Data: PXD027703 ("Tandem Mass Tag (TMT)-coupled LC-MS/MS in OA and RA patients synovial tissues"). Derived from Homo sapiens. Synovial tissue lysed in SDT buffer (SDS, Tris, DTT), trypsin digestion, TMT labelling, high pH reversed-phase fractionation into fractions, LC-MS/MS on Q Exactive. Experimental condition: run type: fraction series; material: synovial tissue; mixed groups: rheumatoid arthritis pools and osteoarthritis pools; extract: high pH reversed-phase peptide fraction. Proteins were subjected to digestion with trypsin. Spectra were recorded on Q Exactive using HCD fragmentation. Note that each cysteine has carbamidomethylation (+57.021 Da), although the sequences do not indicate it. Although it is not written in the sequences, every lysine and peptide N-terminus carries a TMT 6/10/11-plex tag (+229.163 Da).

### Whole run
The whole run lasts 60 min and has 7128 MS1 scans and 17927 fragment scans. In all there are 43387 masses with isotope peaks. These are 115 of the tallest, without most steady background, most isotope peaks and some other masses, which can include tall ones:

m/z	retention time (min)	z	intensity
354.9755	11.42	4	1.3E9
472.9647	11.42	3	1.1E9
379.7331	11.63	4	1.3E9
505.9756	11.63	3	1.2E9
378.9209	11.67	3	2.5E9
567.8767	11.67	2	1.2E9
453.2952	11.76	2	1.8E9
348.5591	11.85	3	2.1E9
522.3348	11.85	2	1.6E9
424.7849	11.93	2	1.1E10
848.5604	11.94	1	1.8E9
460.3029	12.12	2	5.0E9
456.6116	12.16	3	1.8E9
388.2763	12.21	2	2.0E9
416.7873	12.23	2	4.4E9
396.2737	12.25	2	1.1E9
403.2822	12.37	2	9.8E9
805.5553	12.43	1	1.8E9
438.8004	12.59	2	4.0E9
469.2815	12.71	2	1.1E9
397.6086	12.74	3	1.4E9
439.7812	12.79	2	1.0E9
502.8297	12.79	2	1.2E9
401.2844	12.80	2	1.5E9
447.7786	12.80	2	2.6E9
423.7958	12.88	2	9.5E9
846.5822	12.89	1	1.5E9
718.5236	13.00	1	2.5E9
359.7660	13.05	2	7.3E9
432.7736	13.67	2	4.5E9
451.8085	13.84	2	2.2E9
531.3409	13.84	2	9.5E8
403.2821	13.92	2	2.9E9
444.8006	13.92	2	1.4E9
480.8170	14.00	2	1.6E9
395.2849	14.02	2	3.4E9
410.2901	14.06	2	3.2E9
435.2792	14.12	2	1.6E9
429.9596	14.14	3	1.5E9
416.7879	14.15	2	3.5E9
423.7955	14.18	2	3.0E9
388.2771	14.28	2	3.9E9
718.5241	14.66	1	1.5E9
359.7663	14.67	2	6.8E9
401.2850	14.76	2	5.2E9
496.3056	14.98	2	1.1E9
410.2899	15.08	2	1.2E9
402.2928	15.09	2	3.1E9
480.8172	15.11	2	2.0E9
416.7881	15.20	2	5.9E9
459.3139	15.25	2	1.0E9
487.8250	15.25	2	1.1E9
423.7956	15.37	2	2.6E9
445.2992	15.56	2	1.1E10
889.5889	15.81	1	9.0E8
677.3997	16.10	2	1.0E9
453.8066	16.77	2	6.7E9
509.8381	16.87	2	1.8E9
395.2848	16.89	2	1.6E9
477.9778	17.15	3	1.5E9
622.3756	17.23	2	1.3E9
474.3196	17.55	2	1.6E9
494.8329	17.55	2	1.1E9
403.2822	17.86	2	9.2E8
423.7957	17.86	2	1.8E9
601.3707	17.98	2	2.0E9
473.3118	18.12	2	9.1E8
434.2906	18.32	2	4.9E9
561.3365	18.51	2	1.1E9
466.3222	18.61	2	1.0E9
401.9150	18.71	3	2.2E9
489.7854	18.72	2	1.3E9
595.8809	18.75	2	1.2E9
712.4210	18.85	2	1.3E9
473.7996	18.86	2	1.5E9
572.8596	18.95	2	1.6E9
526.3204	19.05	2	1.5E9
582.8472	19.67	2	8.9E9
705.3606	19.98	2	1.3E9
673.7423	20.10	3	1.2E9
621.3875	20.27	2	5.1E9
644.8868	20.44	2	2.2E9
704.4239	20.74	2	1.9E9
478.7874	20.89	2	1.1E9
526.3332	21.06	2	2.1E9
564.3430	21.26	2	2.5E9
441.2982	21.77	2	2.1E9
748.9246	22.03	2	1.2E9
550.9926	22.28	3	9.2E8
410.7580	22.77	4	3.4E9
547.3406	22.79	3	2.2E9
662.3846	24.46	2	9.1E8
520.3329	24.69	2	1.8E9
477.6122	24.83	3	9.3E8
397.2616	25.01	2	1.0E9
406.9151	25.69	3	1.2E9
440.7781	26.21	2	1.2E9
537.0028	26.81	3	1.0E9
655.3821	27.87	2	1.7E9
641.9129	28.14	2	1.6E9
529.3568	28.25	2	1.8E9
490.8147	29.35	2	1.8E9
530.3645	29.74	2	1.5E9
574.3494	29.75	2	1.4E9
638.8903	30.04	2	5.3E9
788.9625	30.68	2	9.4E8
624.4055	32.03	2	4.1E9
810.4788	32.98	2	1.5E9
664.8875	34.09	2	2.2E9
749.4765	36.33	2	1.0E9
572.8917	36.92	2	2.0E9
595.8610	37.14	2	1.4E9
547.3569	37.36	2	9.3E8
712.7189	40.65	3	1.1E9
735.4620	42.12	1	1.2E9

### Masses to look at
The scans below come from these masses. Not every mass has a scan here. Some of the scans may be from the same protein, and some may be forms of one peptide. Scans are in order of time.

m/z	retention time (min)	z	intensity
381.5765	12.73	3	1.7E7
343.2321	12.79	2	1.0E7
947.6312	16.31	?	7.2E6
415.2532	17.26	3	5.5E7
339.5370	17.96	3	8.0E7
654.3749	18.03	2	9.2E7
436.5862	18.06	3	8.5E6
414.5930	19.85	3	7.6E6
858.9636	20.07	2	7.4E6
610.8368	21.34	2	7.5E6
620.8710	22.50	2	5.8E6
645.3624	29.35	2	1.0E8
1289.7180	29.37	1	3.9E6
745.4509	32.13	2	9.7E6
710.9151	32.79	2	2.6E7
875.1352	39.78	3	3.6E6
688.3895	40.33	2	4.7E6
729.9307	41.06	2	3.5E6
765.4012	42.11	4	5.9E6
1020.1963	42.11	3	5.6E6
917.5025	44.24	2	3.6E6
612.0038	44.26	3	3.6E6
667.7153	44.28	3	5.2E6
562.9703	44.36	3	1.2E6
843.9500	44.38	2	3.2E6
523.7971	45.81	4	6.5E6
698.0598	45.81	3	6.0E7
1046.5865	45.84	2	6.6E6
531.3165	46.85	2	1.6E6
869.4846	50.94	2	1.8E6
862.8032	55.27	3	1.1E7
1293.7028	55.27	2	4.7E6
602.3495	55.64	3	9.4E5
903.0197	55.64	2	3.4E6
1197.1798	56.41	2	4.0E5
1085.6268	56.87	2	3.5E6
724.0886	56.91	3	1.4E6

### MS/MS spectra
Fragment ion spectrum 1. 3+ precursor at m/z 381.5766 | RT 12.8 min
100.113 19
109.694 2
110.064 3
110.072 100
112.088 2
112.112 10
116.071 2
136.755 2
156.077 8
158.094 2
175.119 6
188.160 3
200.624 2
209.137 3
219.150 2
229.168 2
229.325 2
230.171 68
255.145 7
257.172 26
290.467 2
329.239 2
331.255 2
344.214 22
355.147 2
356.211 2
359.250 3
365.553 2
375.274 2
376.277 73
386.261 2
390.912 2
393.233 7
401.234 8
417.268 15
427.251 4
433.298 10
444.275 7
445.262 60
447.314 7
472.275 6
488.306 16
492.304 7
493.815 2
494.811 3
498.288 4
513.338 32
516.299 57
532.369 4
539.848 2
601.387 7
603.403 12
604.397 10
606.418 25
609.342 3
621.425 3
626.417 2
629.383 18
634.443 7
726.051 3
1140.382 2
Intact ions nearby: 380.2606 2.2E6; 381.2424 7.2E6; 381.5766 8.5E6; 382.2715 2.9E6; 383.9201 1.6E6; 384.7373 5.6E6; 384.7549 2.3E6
Proposed peptide: VGSVGHK via the M+1 peak
Confidence: probable, 85%
From: MAX gene-associated protein (MGA, Q8IWI9)
Peak labels: 376.28 = y1 +K, 513.34 = y2 +H, 257.17 = y2^2, 329.24 = b1 +V, 386.26 = b2 +G, 629.38 = b5 +SVG, 359.25 = y1-NH3, 601.39 = a5, 110.07 = immonium H, 230.17 = tag ion

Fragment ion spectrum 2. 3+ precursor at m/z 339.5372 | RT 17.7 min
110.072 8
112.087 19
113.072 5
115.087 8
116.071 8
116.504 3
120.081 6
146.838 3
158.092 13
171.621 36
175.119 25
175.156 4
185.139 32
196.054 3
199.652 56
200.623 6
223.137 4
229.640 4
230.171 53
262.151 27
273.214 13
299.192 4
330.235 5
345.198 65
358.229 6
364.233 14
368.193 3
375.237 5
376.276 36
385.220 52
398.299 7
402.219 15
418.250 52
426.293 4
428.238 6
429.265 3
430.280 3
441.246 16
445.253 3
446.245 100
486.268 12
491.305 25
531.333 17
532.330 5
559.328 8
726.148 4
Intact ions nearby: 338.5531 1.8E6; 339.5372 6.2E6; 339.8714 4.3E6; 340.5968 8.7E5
Proposed peptide: unidentified

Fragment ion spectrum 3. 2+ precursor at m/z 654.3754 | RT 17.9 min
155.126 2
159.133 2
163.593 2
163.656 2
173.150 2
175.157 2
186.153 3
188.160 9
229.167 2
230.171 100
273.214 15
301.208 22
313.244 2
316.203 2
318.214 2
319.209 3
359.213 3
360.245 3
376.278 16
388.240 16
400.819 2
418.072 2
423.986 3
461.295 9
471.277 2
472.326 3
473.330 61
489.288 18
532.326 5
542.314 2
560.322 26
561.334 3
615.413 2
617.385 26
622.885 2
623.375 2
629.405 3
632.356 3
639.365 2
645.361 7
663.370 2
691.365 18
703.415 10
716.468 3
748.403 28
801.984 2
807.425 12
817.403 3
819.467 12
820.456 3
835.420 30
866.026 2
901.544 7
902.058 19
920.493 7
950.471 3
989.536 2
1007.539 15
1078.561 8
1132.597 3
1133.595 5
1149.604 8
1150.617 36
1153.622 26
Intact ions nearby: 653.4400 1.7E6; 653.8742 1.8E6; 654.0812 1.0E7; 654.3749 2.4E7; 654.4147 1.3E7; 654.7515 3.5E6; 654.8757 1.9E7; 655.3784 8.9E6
Proposed peptide: ASTAMGSPK
Confidence: confident, 99%
From: a variant or close relative of Tenascin (TNC, P24821)
Peak labels: 376.28 = y1 +K, 473.33 = y2 +P, 617.39 = y4 +GS, 819.47 = y6 +AM, 1007.54 = y8 +ST, 301.21 = b1 +A, 388.24 = b2 +S, 489.29 = b3 +T, 560.32 = b4 +A, 691.37 = b5 +M, 835.42 = b7 +GS, 989.54 = y8-H2O, 471.28 = b3-H2O, 542.31 = b4-H2O, 817.40 = b7-H2O, 273.21 = a1, 360.25 = a2, 461.30 = a3, 663.37 = a5, 807.43 = a7, 645.36 = prec-H2O^2, 230.17 = tag ion

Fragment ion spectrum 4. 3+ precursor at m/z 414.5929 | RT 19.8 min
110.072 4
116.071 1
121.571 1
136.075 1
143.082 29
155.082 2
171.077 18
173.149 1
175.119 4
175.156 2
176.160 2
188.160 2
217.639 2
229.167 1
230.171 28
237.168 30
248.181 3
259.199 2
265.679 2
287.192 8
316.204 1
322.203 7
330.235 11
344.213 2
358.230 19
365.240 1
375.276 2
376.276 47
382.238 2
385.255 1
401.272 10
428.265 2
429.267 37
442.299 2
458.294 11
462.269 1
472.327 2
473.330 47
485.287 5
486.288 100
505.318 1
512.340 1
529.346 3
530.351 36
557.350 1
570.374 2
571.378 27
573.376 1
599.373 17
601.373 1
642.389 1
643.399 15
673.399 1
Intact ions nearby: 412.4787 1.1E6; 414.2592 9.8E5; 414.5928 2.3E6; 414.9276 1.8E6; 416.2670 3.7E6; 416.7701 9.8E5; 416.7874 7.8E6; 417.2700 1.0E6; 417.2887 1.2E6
Proposed peptide: GAPGVTGPK
Confidence: confident, 98%
From: Collagen alpha-2(IV) chain (COL4A2, P08572)
Peak labels: 376.28 = y1 +K, 473.33 = y2 +P, 237.17 = y2^2, 530.35 = y3 +G, 265.68 = y3^2, 316.20 = y4^2 +T, 287.19 = b1 +G, 358.23 = b2 +A, 512.34 = y3-H2O, 259.20 = a1, 330.24 = a2, 230.17 = tag ion

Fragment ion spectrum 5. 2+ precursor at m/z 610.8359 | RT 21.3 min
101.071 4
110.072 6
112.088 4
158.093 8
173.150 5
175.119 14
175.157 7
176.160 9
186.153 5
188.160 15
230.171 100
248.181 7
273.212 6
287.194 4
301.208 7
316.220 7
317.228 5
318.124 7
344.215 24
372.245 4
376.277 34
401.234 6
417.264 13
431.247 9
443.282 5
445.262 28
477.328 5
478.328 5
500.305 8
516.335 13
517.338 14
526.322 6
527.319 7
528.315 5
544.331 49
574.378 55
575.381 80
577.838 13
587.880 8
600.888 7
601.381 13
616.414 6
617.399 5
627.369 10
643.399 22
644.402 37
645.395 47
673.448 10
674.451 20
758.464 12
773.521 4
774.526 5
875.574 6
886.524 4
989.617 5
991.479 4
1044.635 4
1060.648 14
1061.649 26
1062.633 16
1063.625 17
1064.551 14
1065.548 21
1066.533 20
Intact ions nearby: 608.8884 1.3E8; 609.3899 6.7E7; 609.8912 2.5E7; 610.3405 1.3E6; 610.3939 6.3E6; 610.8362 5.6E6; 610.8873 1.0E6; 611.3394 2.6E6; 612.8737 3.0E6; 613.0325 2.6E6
Proposed peptide: GGSLTLQCR
Confidence: confident, 99%
From: Leukocyte immunoglobulin-like receptor subfamily B member 5 (LILRB5, O75023)
Peak labels: 175.12 = y1 +R, 287.19 = b1 +G, 344.22 = b2 +G, 431.25 = b3 +S, 544.33 = b4 +L, 758.46 = b6 +TL, 886.52 = b7 +Q, 158.09 = y1-NH3, 318.12 = y2-NH3, 526.32 = b4-H2O, 627.37 = b5-H2O, 316.22 = a2, 516.34 = a4, 101.07 = immonium Q, 112.09 = immonium R-NH3, 230.17 = tag ion

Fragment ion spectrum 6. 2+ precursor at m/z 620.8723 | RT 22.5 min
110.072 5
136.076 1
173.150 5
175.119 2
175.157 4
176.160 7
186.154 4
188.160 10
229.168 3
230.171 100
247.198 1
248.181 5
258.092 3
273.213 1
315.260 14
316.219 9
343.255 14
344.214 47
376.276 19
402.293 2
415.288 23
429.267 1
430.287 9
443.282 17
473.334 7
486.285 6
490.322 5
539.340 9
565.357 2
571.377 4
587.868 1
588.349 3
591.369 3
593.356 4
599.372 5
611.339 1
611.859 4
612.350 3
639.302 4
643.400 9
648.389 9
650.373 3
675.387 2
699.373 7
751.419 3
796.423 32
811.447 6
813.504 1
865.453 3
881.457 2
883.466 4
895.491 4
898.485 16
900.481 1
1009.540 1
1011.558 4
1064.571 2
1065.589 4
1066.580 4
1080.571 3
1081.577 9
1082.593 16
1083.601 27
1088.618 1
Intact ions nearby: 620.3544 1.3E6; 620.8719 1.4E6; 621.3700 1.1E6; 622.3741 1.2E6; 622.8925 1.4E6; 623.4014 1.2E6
Proposed peptide: ISYGTNK
Confidence: confident, 99%
From: SWI/SNF-related matrix-associated actin-dependent regulator of chromatin subfamily A member 5 (SMARCA5, O60264)
Peak labels: 376.28 = y1 +K, 490.32 = y2 +N, 591.37 = y3 +T, 648.39 = y4 +G, 811.45 = y5 +Y, 898.49 = y6 +S, 343.26 = b1 +I, 430.29 = b2 +S, 593.36 = b3 +Y, 650.37 = b4 +G, 751.42 = b5 +T, 881.46 = y6-NH3, 315.26 = a1, 402.29 = a2, 565.36 = a3, 611.86 = prec-H2O^2, 612.35 = prec-NH3^2, 136.08 = immonium Y, 230.17 = tag ion

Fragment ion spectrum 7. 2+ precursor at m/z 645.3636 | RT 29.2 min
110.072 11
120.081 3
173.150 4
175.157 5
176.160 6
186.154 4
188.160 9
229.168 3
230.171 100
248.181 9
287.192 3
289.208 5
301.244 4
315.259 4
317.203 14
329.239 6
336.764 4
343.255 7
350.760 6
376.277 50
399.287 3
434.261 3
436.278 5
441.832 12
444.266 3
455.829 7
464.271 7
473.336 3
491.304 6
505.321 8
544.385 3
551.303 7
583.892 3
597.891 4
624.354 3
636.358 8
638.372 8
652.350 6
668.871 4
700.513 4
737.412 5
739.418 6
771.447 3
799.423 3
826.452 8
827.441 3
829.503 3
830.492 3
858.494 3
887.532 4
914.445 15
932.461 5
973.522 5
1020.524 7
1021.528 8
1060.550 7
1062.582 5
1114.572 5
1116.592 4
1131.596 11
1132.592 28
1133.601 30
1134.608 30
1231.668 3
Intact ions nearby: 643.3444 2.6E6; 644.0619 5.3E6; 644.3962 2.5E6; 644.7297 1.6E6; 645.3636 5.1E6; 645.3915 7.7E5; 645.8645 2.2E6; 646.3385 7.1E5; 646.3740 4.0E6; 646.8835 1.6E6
Proposed peptide: SFSTFDK
Confidence: confident, 99%
From: Tenascin (TNC, P24821)
Peak labels: 376.28 = y1 +K, 491.30 = y2 +D, 638.37 = y3 +F, 739.42 = y4 +T, 826.45 = y5 +S, 973.52 = y6 +F, 317.20 = b1 +S, 464.27 = b2 +F, 551.30 = b3 +S, 652.35 = b4 +T, 799.42 = b5 +F, 914.45 = b6 +D, 289.21 = a1, 436.28 = a2, 624.35 = a4, 636.36 = prec-H2O^2, 120.08 = immonium F, 230.17 = tag ion

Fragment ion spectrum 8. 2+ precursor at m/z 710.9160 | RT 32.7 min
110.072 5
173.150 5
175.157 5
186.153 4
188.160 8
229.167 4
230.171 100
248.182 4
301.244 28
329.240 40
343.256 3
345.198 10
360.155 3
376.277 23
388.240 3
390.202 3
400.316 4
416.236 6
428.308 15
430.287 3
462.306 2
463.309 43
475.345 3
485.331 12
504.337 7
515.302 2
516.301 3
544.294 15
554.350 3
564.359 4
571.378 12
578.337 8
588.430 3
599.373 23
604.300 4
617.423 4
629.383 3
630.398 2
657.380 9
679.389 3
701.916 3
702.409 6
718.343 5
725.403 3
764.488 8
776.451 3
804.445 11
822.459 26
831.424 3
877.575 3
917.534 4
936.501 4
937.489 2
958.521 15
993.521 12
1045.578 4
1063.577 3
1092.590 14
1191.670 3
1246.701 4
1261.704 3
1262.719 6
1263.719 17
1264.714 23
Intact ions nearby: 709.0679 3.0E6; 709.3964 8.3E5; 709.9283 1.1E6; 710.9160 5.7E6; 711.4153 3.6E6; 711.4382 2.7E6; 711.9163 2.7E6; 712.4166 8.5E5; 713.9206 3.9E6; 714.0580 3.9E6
Proposed peptide: VVGNPFDSK
Confidence: confident, 99%
From: Aldehyde dehydrogenase, mitochondrial (ALDH2, P05091)
Peak labels: 376.28 = y1 +K, 463.31 = y2 +S, 578.34 = y3 +D, 725.40 = y4 +F, 822.46 = y5 +P, 936.50 = y6 +N, 993.52 = y7 +G, 1092.59 = y8 +V, 329.24 = b1 +V, 428.31 = b2 +V, 485.33 = b3 +G, 599.37 = b4 +N, 958.52 = b7 +PFD, 804.45 = y5-H2O, 301.24 = a1, 400.32 = a2, 571.38 = a4, 701.92 = prec-H2O^2, 702.41 = prec-NH3^2, 360.16 = internal-PFD, 230.17 = tag ion
Probable co-eluting peptide: DAQIFIQK, charge 2, m/z 710.93; its peaks: 416.24 = b2, 504.34 = y2, 544.29 = b3, 617.42 = y3, 657.38 = b4, 764.49 = y4, 877.58 = y5, 917.53 = b6

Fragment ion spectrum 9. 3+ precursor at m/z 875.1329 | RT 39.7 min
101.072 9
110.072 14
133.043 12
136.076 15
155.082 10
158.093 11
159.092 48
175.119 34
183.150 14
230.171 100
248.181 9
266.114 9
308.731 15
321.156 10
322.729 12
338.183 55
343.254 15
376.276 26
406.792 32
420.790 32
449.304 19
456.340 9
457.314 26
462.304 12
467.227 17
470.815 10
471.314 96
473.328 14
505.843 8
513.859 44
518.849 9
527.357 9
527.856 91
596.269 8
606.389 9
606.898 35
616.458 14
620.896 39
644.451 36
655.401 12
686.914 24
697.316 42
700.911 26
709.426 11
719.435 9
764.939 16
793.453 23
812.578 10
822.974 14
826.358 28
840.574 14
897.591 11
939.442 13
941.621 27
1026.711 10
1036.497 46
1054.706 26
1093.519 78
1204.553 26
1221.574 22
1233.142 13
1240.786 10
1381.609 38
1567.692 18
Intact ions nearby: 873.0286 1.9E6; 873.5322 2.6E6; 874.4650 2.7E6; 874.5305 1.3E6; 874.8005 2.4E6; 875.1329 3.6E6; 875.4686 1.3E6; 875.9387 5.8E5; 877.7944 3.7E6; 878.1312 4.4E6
Proposed peptide: GKPVTLWCQGPLETEEYR via the M+2 peak
Confidence: confident, 99%
From: Leukocyte immunoglobulin-like receptor subfamily B member 5 (LILRB5, O75023)
Peak labels: 175.12 = y1 +R, 338.18 = y2 +Y, 467.23 = y3 +E, 596.27 = y4 +E, 697.32 = y5 +T, 826.36 = y6 +E, 939.44 = y7 +L, 1036.50 = y8 +P, 1093.52 = y9 +G, 1221.57 = y10 +Q, 1381.61 = y11 +C, 1567.69 = y12 +W, 644.45 = b2 +GK, 322.73 = b2^2, 840.57 = b4 +PV, 420.79 = b4^2, 941.62 = b5 +T, 471.31 = b5^2, 1054.71 = b6 +L, 527.86 = b6^2, 1240.79 = b7 +W, 620.90 = b7^2, 700.91 = b8^2 +C, 764.94 = b9^2 +Q, 793.45 = b10^2 +G, 158.09 = y1-NH3, 321.16 = y2-NH3, 1204.55 = y10-NH3, 462.30 = b5-H2O^2, 518.85 = b6-H2O^2, 616.46 = a2, 812.58 = a4, 1026.71 = a6, 155.08 = internal-GP, 101.07 = immonium Q, 133.04 = immonium C(cam), 136.08 = immonium Y, 159.09 = immonium W, 230.17 = tag ion

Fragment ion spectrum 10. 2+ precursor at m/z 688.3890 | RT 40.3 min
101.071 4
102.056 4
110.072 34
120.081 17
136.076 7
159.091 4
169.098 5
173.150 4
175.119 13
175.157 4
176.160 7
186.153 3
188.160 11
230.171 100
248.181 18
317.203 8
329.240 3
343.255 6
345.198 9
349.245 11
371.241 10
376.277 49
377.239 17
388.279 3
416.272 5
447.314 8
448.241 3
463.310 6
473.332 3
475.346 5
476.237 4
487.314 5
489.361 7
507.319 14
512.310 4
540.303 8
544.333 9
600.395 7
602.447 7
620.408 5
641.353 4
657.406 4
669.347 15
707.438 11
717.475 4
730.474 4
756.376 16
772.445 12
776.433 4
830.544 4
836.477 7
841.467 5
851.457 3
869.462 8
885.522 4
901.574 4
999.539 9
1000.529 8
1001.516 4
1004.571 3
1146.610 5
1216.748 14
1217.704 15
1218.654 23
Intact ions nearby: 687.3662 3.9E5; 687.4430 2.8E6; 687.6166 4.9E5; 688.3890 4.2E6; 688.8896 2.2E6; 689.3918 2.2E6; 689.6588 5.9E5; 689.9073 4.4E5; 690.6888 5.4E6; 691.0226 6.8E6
Proposed peptide: FYESIMK
Confidence: confident, 99%
From: Dedicator of cytokinesis protein 2 (DOCK2, Q92608)
Peak labels: 376.28 = y1 +K, 507.32 = y2 +M, 620.41 = y3 +I, 707.44 = y4 +S, 836.48 = y5 +E, 999.54 = y6 +Y, 377.24 = b1 +F, 540.30 = b2 +Y, 669.35 = b3 +E, 756.38 = b4 +S, 869.46 = b5 +I, 851.46 = b5-H2O, 349.25 = a1, 512.31 = a2, 641.35 = a3, 841.47 = a5, 102.06 = immonium E, 120.08 = immonium F, 136.08 = immonium Y, 230.17 = tag ion
Probable co-eluting peptide: SVQIDLLK, charge 2, m/z 687.44; its peaks: 416.27 = b2, 489.36 = y2, 544.33 = b3, 602.45 = y3, 717.48 = y4, 772.45 = b5, 885.52 = b6

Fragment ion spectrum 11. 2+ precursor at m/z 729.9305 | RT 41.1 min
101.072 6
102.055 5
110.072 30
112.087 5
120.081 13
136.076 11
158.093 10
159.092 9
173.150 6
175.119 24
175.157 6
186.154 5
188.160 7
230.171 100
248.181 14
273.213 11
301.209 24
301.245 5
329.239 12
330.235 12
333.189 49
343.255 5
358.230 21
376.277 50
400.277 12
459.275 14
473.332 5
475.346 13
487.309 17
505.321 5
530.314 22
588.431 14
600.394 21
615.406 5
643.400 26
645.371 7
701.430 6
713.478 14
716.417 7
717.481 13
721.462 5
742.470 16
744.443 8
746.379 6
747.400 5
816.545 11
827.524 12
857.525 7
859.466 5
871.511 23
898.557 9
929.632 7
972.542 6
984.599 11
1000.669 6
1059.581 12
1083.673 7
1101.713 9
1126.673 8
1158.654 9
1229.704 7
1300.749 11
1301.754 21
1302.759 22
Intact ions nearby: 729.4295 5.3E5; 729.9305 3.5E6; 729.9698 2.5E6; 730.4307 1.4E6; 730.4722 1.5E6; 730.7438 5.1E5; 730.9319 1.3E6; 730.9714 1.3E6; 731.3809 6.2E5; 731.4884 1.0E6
Proposed peptide: AVSLINAIDTGR
Confidence: confident, 99%
From: COMM domain-containing protein 10 (COMMD10, Q9Y6G5)
Peak labels: 175.12 = y1 +R, 333.19 = y3 +TG, 746.38 = y7, 859.47 = y8 +I, 972.54 = y9 +L, 1059.58 = y10 +S, 1158.65 = y11 +V, 301.21 = b1 +A, 400.28 = b2 +V, 487.31 = b3 +S, 600.39 = b4 +L, 713.48 = b5 +I, 827.52 = b6 +N, 898.56 = b7 +A, 1126.67 = b9 +ID, 158.09 = y1-NH3, 273.21 = a1, 112.09 = immonium R-NH3, 230.17 = tag ion

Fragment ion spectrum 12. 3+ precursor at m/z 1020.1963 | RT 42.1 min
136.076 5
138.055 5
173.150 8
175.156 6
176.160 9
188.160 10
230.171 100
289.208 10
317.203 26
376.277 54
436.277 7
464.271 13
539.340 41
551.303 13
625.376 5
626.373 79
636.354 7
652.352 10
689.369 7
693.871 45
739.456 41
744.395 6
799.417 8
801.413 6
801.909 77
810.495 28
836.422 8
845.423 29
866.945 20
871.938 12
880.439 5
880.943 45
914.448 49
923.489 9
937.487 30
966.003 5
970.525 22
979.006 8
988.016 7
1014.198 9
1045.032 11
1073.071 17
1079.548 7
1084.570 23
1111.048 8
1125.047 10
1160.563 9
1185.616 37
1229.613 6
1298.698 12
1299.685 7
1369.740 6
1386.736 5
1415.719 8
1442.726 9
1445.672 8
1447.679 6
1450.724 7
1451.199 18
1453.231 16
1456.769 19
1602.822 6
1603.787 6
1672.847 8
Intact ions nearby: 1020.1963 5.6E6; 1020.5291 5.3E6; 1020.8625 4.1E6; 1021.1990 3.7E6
Against scan 7, the neutral mass is about 1768.85 Da heavier. Shared peaks include that scan's b1, b2, b3, b4, b5, b6 and y1.
Proposed peptide: SFSTFDKDTDSAITNCALSYK
Confidence: confident, 99%
From: Tenascin (TNC, P24821)
Peak labels: 376.28 = y1 +K, 539.34 = y2 +Y, 626.37 = y3 +S, 739.46 = y4 +L, 810.50 = y5 +A, 970.53 = y6 +C, 1084.57 = y7 +N, 1185.62 = y8 +T, 1298.70 = y9 +I, 1369.74 = y10 +A, 1456.77 = y11 +S, 1672.85 = y13 +TD, 1073.07 = y15^2 +KD, 317.20 = b1 +S, 464.27 = b2 +F, 551.30 = b3 +S, 652.35 = b4 +T, 799.42 = b5 +F, 914.45 = b6 +D, 636.35 = b7^2 +K, 1386.74 = b8 +D, 693.87 = b8^2, 744.40 = b9^2 +T, 1602.82 = b10 +D, 801.91 = b10^2, 845.42 = b11^2 +S, 880.94 = b12^2 +A, 937.49 = b13^2 +I, 988.02 = b14^2 +T, 1045.03 = b15^2 +N, 1125.05 = b16^2 +C, 1160.56 = b17^2 +A, 836.42 = b11-H2O^2, 871.94 = b12-H2O^2, 979.01 = b14-H2O^2, 289.21 = a1, 436.28 = a2, 1014.20 = prec-H2O^3, 689.37 = internal-DKDT, 136.08 = immonium Y, 230.17 = tag ion

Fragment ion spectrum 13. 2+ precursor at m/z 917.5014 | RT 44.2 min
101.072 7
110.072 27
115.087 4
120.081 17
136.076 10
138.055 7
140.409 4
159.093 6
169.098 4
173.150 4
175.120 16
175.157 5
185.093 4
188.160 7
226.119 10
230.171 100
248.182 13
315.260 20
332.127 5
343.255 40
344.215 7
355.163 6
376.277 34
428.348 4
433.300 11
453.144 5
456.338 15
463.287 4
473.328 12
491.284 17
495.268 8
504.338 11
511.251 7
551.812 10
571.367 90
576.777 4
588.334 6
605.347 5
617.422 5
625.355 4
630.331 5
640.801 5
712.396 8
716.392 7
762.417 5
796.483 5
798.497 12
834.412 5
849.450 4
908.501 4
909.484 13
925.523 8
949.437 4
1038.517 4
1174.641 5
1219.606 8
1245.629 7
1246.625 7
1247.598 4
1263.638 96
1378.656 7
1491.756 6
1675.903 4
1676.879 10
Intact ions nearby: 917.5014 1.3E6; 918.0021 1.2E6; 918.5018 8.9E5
Proposed peptide: LLDPQEFTLSGTQR
Confidence: confident, 99%
From: Tenascin (TNC, P24821)
Peak labels: 175.12 = y1 +R, 762.42 = y7, 909.48 = y8 +F, 1038.52 = y9 +E, 1263.64 = y11 +PQ, 1378.66 = y12 +D, 1491.76 = y13 +L, 343.26 = b1 +L, 456.34 = b2 +L, 571.37 = b3 +D, 796.48 = b5 +PQ, 925.52 = b6 +E, 511.25 = y9-NH3^2, 1245.63 = y11-H2O, 1246.63 = y11-NH3, 315.26 = a1, 428.35 = a2, 908.50 = prec-H2O^2, 226.12 = internal-PQ, 355.16 = internal-PQE, 101.07 = immonium Q, 120.08 = immonium F, 230.17 = tag ion

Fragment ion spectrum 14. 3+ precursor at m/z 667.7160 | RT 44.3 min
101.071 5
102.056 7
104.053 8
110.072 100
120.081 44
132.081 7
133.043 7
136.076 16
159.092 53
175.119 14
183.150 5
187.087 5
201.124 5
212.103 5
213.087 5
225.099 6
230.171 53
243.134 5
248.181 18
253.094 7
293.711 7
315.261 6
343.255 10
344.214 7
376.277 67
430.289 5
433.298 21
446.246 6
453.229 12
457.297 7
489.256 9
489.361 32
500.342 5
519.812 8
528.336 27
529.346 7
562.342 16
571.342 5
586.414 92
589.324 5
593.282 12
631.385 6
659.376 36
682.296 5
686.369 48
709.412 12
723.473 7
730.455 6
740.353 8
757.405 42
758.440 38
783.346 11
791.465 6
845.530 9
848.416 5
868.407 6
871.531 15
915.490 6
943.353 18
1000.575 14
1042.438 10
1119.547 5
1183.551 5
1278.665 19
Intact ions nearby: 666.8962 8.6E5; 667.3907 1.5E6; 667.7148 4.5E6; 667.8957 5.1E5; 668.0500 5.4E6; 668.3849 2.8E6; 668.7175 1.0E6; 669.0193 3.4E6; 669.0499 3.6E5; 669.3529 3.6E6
Proposed peptide: LGQMVLEYDHPLK
Confidence: confident, 99%
From: Nck-associated protein 1-like (NCKAP1L, P55160)
Peak labels: 376.28 = y1 +K, 489.36 = y2 +L, 586.41 = y3 +P, 293.71 = y3^2, 723.47 = y4 +H, 343.26 = b1 +L, 528.34 = b3 +GQ, 659.38 = b4 +M, 758.44 = b5 +V, 871.53 = b6 +L, 1000.58 = b7 +E, 1278.67 = b9 +YD, 315.26 = a1, 500.34 = a3, 631.39 = a4, 730.46 = a5, 225.10 = internal-DH-CO, 243.13 = internal-LE, 253.09 = internal-DH, 101.07 = immonium Q, 102.06 = immonium E, 104.05 = immonium M, 110.07 = immonium H, 136.08 = immonium Y, 230.17 = tag ion

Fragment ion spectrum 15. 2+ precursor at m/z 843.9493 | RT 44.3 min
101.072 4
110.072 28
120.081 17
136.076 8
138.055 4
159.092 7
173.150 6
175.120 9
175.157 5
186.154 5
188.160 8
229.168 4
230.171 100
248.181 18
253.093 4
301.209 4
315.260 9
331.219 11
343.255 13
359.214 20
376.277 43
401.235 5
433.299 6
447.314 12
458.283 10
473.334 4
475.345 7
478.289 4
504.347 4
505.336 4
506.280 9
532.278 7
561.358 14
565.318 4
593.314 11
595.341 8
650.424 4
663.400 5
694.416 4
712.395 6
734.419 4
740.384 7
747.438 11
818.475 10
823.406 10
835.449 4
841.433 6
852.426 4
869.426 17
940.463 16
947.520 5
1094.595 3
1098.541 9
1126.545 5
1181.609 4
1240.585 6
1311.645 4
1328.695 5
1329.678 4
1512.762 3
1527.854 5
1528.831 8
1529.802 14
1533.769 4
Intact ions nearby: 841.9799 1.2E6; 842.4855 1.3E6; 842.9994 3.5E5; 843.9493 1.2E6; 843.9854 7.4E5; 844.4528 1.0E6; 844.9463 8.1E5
Proposed peptide: EFSFEAWNAK
Confidence: confident, 99%
From: General transcription factor II-I (GTF2I, P78347)
Peak labels: 376.28 = y1 +K, 447.31 = y2 +A, 561.36 = y3 +N, 747.44 = y4 +W, 818.48 = y5 +A, 947.52 = y6 +E, 1094.60 = y7 +F, 1181.61 = y8 +S, 1328.70 = y9 +F, 359.21 = b1 +E, 506.28 = b2 +F, 593.31 = b3 +S, 740.38 = b4 +F, 869.43 = b5 +E, 940.46 = b6 +A, 1126.55 = b7 +W, 1240.59 = b8 +N, 331.22 = a1, 478.29 = a2, 565.32 = a3, 841.43 = a5, 120.08 = immonium F, 159.09 = immonium W, 230.17 = tag ion

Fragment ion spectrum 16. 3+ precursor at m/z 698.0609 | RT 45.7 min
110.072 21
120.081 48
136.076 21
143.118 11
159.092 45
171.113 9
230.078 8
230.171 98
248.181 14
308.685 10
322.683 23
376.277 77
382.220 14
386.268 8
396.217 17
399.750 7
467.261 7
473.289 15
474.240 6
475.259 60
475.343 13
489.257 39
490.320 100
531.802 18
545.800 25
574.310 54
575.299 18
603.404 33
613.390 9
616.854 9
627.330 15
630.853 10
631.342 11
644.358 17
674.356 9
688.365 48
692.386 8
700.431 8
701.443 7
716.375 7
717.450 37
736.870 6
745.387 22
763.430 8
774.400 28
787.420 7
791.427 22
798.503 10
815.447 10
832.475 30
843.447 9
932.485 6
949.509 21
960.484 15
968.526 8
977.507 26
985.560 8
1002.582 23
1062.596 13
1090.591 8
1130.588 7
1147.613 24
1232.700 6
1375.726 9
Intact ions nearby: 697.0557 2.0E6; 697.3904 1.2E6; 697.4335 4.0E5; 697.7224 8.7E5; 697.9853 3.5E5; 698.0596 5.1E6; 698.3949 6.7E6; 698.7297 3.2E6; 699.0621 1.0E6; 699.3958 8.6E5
Proposed peptide: REEFWLGLDNLNK
Confidence: confident, 99%
From: Tenascin (TNC, P24821)
Peak labels: 376.28 = y1 +K, 490.32 = y2 +N, 603.40 = y3 +L, 717.45 = y4 +N, 832.48 = y5 +D, 1002.58 = y7 +GL, 386.27 = b1 +R, 644.36 = b3 +EE, 322.68 = b3^2, 791.43 = b4 +F, 396.22 = b4^2, 977.51 = b5 +W, 489.26 = b5^2, 1090.59 = b6 +L, 545.80 = b6^2, 1147.61 = b7 +G, 574.31 = b7^2, 630.85 = b8^2 +L, 1375.73 = b9 +D, 688.37 = b9^2, 745.39 = b10^2 +N, 815.45 = y5-NH3, 985.56 = y7-NH3, 627.33 = b3-NH3, 774.40 = b4-NH3, 960.48 = b5-NH3, 1130.59 = b7-NH3, 736.87 = b10-NH3^2, 763.43 = a4, 949.51 = a5, 1062.60 = a6, 692.39 = prec-NH3^3, 143.12 = internal-LG-CO, 171.11 = internal-LG, 230.08 = internal-DN, 120.08 = immonium F, 159.09 = immonium W, 230.17 = tag ion

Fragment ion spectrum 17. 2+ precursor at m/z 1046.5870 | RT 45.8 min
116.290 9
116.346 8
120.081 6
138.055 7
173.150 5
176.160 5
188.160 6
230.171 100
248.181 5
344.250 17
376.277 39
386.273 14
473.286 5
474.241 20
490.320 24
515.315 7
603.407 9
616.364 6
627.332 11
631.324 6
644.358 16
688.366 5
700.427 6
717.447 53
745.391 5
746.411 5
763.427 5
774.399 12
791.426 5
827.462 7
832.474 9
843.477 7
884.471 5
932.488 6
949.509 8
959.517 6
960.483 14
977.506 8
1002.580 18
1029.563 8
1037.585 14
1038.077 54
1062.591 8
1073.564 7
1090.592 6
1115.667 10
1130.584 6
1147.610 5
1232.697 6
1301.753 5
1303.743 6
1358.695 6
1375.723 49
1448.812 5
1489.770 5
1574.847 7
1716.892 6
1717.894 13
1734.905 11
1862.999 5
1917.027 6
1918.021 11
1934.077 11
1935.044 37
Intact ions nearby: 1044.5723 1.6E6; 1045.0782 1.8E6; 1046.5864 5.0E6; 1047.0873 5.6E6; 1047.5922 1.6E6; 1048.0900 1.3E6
The same neutral mass as scan 16, in a different charge state and at about the same time. Recurring here: that scan's b9^2, b10^2, y1, y2, y3, y4, y5 and y7.
Proposed peptide: REEFWLGLDNLNK
Confidence: confident, 99%
From: Tenascin (TNC, P24821)
Peak labels: 376.28 = y1 +K, 490.32 = y2 +N, 603.41 = y3 +L, 717.45 = y4 +N, 832.47 = y5 +D, 473.29 = y6^2 +L, 1002.58 = y7 +G, 1115.67 = y8 +L, 1301.75 = y9 +W, 1448.81 = y10 +F, 386.27 = b1 +R, 515.32 = b2 +E, 644.36 = b3 +E, 791.43 = b4 +F, 977.51 = b5 +W, 1090.59 = b6 +L, 1147.61 = b7 +G, 1375.72 = b9 +LD, 688.37 = b9^2, 1489.77 = b10 +N, 745.39 = b10^2, 1716.89 = b12 +LN, 700.43 = y4-NH3, 627.33 = b3-NH3, 774.40 = b4-NH3, 960.48 = b5-NH3, 1073.56 = b6-NH3, 1130.58 = b7-NH3, 1358.70 = b9-NH3, 616.36 = a3, 763.43 = a4, 949.51 = a5, 1062.59 = a6, 1037.59 = prec-H2O^2, 1038.08 = prec-NH3^2, 120.08 = immonium F, 230.17 = tag ion

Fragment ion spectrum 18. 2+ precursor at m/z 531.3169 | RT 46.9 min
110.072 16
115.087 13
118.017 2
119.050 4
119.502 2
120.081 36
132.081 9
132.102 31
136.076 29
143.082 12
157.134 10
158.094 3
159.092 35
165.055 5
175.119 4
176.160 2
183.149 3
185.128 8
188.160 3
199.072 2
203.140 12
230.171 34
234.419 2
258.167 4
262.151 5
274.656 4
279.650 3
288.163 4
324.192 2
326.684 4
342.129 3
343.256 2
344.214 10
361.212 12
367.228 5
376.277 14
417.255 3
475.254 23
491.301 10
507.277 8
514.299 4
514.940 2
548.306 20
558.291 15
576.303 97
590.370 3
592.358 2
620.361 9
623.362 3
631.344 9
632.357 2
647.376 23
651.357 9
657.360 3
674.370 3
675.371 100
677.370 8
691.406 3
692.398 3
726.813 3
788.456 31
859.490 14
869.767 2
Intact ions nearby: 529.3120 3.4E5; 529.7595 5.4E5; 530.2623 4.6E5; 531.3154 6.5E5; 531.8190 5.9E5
Proposed peptide: MNTVIAAL
Confidence: confident, 99%
From: Corticosteroid-binding globulin (SERPINA6, P08185)
Peak labels: 132.10 = y1 +L, 203.14 = y2 +A, 361.21 = b1 +M, 475.25 = b2 +N, 576.30 = b3 +T, 675.37 = b4 +V, 788.46 = b5 +I, 859.49 = b6 +A, 185.13 = y2-H2O, 558.29 = b3-H2O, 657.36 = b4-H2O, 548.31 = a3, 647.38 = a4, 115.09 = internal-AA-CO, 143.08 = internal-AA, 230.17 = tag ion

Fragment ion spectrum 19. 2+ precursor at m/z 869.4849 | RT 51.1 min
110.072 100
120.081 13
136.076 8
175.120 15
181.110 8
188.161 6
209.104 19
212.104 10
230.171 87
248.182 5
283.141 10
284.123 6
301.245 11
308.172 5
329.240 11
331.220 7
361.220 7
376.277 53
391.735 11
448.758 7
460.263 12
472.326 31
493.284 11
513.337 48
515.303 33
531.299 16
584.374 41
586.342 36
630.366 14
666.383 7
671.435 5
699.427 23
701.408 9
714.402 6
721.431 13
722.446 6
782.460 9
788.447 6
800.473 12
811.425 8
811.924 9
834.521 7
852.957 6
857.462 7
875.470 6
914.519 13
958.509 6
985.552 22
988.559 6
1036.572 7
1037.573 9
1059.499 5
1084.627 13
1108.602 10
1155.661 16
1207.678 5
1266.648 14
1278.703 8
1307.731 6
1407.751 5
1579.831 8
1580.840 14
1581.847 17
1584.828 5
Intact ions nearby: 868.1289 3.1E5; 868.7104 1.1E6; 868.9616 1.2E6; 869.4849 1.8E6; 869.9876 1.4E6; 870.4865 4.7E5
Proposed peptide: TEAVASSLYDILAR
Confidence: confident, 99%
From: Beta-galactosidase (GLB1, P16278)
Peak labels: 175.12 = y1 +R, 472.33 = y4 +ILA, 1037.57 = y9, 1108.60 = y10 +A, 1207.68 = y11 +V, 1278.70 = y12 +A, 1407.75 = y13 +E, 331.22 = b1 +T, 460.26 = b2 +E, 531.30 = b3 +A, 630.37 = b4 +V, 701.41 = b5 +A, 788.45 = b6 +S, 875.47 = b7 +S, 988.56 = b8 +L, 1266.65 = b10 +YD, 857.46 = b7-H2O, 136.08 = immonium Y, 230.17 = tag ion

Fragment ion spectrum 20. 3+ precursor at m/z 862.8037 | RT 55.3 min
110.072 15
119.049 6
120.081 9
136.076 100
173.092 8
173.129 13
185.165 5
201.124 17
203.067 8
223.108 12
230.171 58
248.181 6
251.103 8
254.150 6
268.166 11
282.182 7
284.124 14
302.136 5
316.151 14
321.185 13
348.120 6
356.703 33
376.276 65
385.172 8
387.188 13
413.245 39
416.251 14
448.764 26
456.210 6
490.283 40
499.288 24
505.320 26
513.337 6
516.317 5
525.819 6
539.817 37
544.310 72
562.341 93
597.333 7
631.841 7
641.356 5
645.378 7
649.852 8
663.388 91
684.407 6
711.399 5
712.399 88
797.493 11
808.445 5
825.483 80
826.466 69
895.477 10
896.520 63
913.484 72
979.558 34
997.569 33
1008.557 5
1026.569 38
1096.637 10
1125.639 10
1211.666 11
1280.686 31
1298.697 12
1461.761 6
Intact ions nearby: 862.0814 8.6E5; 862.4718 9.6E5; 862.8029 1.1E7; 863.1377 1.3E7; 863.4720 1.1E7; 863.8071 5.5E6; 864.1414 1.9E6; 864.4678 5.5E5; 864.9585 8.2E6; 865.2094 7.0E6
Proposed peptide: WQPAIATVDSYVISYTGEK
Confidence: confident, 99%
From: Tenascin (TNC, P24821)
Peak labels: 376.28 = y1 +K, 505.32 = y2 +E, 562.34 = y3 +G, 663.39 = y4 +T, 913.48 = y6 +SY, 1026.57 = y7 +I, 1125.64 = y8 +V, 416.25 = b1 +W, 544.31 = b2 +Q, 641.36 = b3 +P, 712.40 = b4 +A, 825.48 = b5 +I, 896.52 = b6 +A, 997.57 = b7 +T, 1096.64 = b8 +V, 1211.67 = b9 +D, 1298.70 = b10 +S, 1461.76 = b11 +Y, 645.38 = y4-H2O, 895.48 = y6-H2O, 1008.56 = y7-H2O, 979.56 = b7-H2O, 1280.69 = b10-H2O, 516.32 = a2, 684.41 = a4, 797.49 = a5, 173.09 = internal-AT, 173.13 = internal-TV-CO, 201.12 = internal-TV, 203.07 = internal-DS, 223.11 = internal-SY-CO, 251.10 = internal-SY, 282.18 = internal-PAI, 284.12 = internal-VDS-H2O, 302.14 = internal-VDS, 316.15 = internal-TVD, 387.19 = internal-ATVD, 136.08 = immonium Y, 230.17 = tag ion

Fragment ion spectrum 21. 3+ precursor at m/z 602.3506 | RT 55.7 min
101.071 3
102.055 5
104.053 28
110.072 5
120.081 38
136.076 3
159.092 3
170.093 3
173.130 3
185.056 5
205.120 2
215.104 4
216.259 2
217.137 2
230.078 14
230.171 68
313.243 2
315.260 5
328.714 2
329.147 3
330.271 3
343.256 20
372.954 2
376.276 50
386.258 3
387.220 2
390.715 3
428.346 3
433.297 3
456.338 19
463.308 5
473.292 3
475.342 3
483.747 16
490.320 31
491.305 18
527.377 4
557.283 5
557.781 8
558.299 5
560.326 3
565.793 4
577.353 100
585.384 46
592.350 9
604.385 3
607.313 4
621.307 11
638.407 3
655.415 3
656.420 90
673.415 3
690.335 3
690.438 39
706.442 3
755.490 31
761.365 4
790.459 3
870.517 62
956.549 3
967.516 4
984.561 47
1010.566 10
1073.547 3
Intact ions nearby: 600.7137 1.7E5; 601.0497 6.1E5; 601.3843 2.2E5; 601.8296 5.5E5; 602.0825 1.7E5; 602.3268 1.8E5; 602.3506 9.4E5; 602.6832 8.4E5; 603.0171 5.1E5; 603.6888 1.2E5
Proposed peptide: LIEAVDNMLSNK
Confidence: confident, 99%
From: EH domain-containing protein 4 (EHD4, Q9H223)
Peak labels: 376.28 = y1 +K, 490.32 = y2 +N, 577.35 = y3 +S, 690.44 = y4 +L, 343.26 = b1 +L, 456.34 = b2 +I, 585.38 = b3 +E, 656.42 = b4 +A, 755.49 = b5 +V, 870.52 = b6 +D, 984.56 = b7 +N, 473.29 = y2-NH3, 560.33 = y3-NH3, 673.42 = y4-NH3, 638.41 = b4-H2O, 315.26 = a1, 428.35 = a2, 215.10 = internal-VD, 230.08 = internal-DN, 329.15 = internal-VDN, 102.06 = immonium E, 104.05 = immonium M, 230.17 = tag ion

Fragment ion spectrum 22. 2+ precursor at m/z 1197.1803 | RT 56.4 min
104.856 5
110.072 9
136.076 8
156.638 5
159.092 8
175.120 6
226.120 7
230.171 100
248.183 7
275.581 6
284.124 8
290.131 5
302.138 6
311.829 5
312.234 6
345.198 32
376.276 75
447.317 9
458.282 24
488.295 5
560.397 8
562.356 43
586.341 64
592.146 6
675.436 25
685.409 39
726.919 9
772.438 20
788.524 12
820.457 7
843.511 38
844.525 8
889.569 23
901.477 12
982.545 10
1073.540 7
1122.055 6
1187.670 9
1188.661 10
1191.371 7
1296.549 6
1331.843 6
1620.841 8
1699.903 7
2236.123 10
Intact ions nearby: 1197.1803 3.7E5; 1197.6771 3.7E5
Proposed peptide: DLQVSETAETSLTLLWK via the M+1 peak
Confidence: confident, 99%
From: Tenascin (TNC, P24821)
Peak labels: 376.28 = y1 +K, 562.36 = y2 +W, 675.44 = y3 +L, 788.52 = y4 +L, 889.57 = y5 +T, 345.20 = b1 +D, 458.28 = b2 +L, 586.34 = b3 +Q, 685.41 = b4 +V, 772.44 = b5 +S, 901.48 = b6 +E, 1699.90 = b14-H2O, 1187.67 = prec-H2O^2, 159.09 = immonium W, 230.17 = tag ion

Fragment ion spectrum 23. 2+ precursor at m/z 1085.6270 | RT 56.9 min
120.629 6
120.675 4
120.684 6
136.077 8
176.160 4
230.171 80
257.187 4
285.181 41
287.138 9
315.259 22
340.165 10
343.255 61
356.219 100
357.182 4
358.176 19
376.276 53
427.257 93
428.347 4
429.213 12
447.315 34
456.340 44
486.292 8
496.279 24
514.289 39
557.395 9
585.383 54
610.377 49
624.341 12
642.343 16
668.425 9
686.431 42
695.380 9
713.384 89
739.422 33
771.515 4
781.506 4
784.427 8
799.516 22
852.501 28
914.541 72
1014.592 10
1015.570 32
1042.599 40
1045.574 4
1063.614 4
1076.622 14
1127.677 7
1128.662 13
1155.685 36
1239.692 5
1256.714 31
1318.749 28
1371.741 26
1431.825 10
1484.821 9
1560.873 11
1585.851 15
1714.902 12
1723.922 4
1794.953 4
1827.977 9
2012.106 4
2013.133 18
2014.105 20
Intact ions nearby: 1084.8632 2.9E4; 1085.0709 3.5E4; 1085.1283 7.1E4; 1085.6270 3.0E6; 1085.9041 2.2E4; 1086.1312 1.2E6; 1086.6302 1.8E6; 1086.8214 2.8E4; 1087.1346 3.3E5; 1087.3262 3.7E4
Proposed peptide: LLETIDQLYLEYAK
Confidence: confident, 99%
From: Alpha-actinin-1 (ACTN1, P12814)
Peak labels: 376.28 = y1 +K, 447.32 = y2 +A, 610.38 = y3 +Y, 739.42 = y4 +E, 852.50 = y5 +L, 1015.57 = y6 +Y, 1128.66 = y7 +L, 1256.71 = y8 +Q, 1371.74 = y9 +D, 1484.82 = y10 +I, 1585.85 = y11 +T, 1714.90 = y12 +E, 1827.98 = y13 +L, 343.26 = b1 +L, 456.34 = b2 +L, 585.38 = b3 +E, 686.43 = b4 +T, 799.52 = b5 +I, 914.54 = b6 +D, 1042.60 = b7 +Q, 1155.69 = b8 +L, 1318.75 = b9 +Y, 1431.83 = b10 +L, 1560.87 = b11 +E, 1723.92 = b12 +Y, 1239.69 = y8-NH3, 784.43 = y11-H2O^2, 668.43 = b4-H2O, 781.51 = b5-H2O, 315.26 = a1, 428.35 = a2, 557.40 = a3, 771.52 = a5, 1076.62 = prec-H2O^2, 136.08 = immonium Y, 230.17 = tag ion

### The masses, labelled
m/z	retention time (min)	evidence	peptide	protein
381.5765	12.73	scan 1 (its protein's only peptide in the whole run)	VGSVGHK via the M+1 peak	MGA (rests on one peptide)
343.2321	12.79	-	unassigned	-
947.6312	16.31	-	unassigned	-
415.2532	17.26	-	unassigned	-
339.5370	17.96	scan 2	unassigned	-
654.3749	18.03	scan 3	ASTAMGSPK	a variant or close relative of TNC
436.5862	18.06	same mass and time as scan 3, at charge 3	ASTAMGSPK	a variant or close relative of TNC
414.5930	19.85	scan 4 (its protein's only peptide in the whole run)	GAPGVTGPK	COL4A2 (rests on one peptide)
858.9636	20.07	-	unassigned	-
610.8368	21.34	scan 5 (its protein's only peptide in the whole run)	GGSLTLQCR	LILRB5 (rests on one peptide)
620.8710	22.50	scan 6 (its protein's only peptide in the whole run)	ISYGTNK	SMARCA5 (rests on one peptide)
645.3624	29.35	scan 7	SFSTFDK	TNC
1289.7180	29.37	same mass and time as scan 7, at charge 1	SFSTFDK	TNC
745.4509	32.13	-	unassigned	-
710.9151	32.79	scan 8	VVGNPFDSK	ALDH2
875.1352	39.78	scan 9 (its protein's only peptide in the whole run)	GKPVTLWCQGPLETEEYR via the M+2 peak	LILRB5 (rests on one peptide)
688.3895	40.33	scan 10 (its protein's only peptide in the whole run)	FYESIMK	DOCK2 (rests on one peptide)
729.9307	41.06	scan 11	AVSLINAIDTGR	COMMD10
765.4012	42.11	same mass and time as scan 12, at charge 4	SFSTFDKDTDSAITNCALSYK	TNC
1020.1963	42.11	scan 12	SFSTFDKDTDSAITNCALSYK	TNC
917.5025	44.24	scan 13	LLDPQEFTLSGTQR	TNC
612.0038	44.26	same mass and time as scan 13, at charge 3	LLDPQEFTLSGTQR	TNC
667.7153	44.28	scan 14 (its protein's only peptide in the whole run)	LGQMVLEYDHPLK	NCKAP1L (rests on one peptide)
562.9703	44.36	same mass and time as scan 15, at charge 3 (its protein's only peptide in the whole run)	EFSFEAWNAK	GTF2I (rests on one peptide)
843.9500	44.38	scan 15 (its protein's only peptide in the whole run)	EFSFEAWNAK	GTF2I (rests on one peptide)
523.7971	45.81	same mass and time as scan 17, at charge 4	REEFWLGLDNLNK	TNC
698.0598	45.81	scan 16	REEFWLGLDNLNK	TNC
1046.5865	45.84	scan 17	REEFWLGLDNLNK	TNC
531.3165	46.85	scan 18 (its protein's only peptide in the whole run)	MNTVIAAL	SERPINA6 (rests on one peptide)
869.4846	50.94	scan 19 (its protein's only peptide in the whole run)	TEAVASSLYDILAR	GLB1 (rests on one peptide)
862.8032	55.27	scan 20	WQPAIATVDSYVISYTGEK	TNC
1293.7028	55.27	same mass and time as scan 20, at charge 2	WQPAIATVDSYVISYTGEK	TNC
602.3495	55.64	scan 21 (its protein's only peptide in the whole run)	LIEAVDNMLSNK	EHD4 (rests on one peptide)
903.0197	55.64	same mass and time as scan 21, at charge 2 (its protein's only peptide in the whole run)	LIEAVDNMLSNK	EHD4 (rests on one peptide)
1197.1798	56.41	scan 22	DLQVSETAETSLTLLWK via the M+1 peak	TNC
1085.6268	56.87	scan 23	LLETIDQLYLEYAK	ACTN1
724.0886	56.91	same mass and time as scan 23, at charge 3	LLETIDQLYLEYAK	ACTN1

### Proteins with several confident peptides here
- Scans 3, 7, 12, 13, 16, 17, 20 and 22: 7 peptides of Tenascin (TNC, P24821) or of its close relatives.
- Scans 5 and 9: 2 peptides of Leukocyte immunoglobulin-like receptor subfamily B member 5 (LILRB5, O75023). These scans cover residues 42-59 and 237-245 of its 590 residues.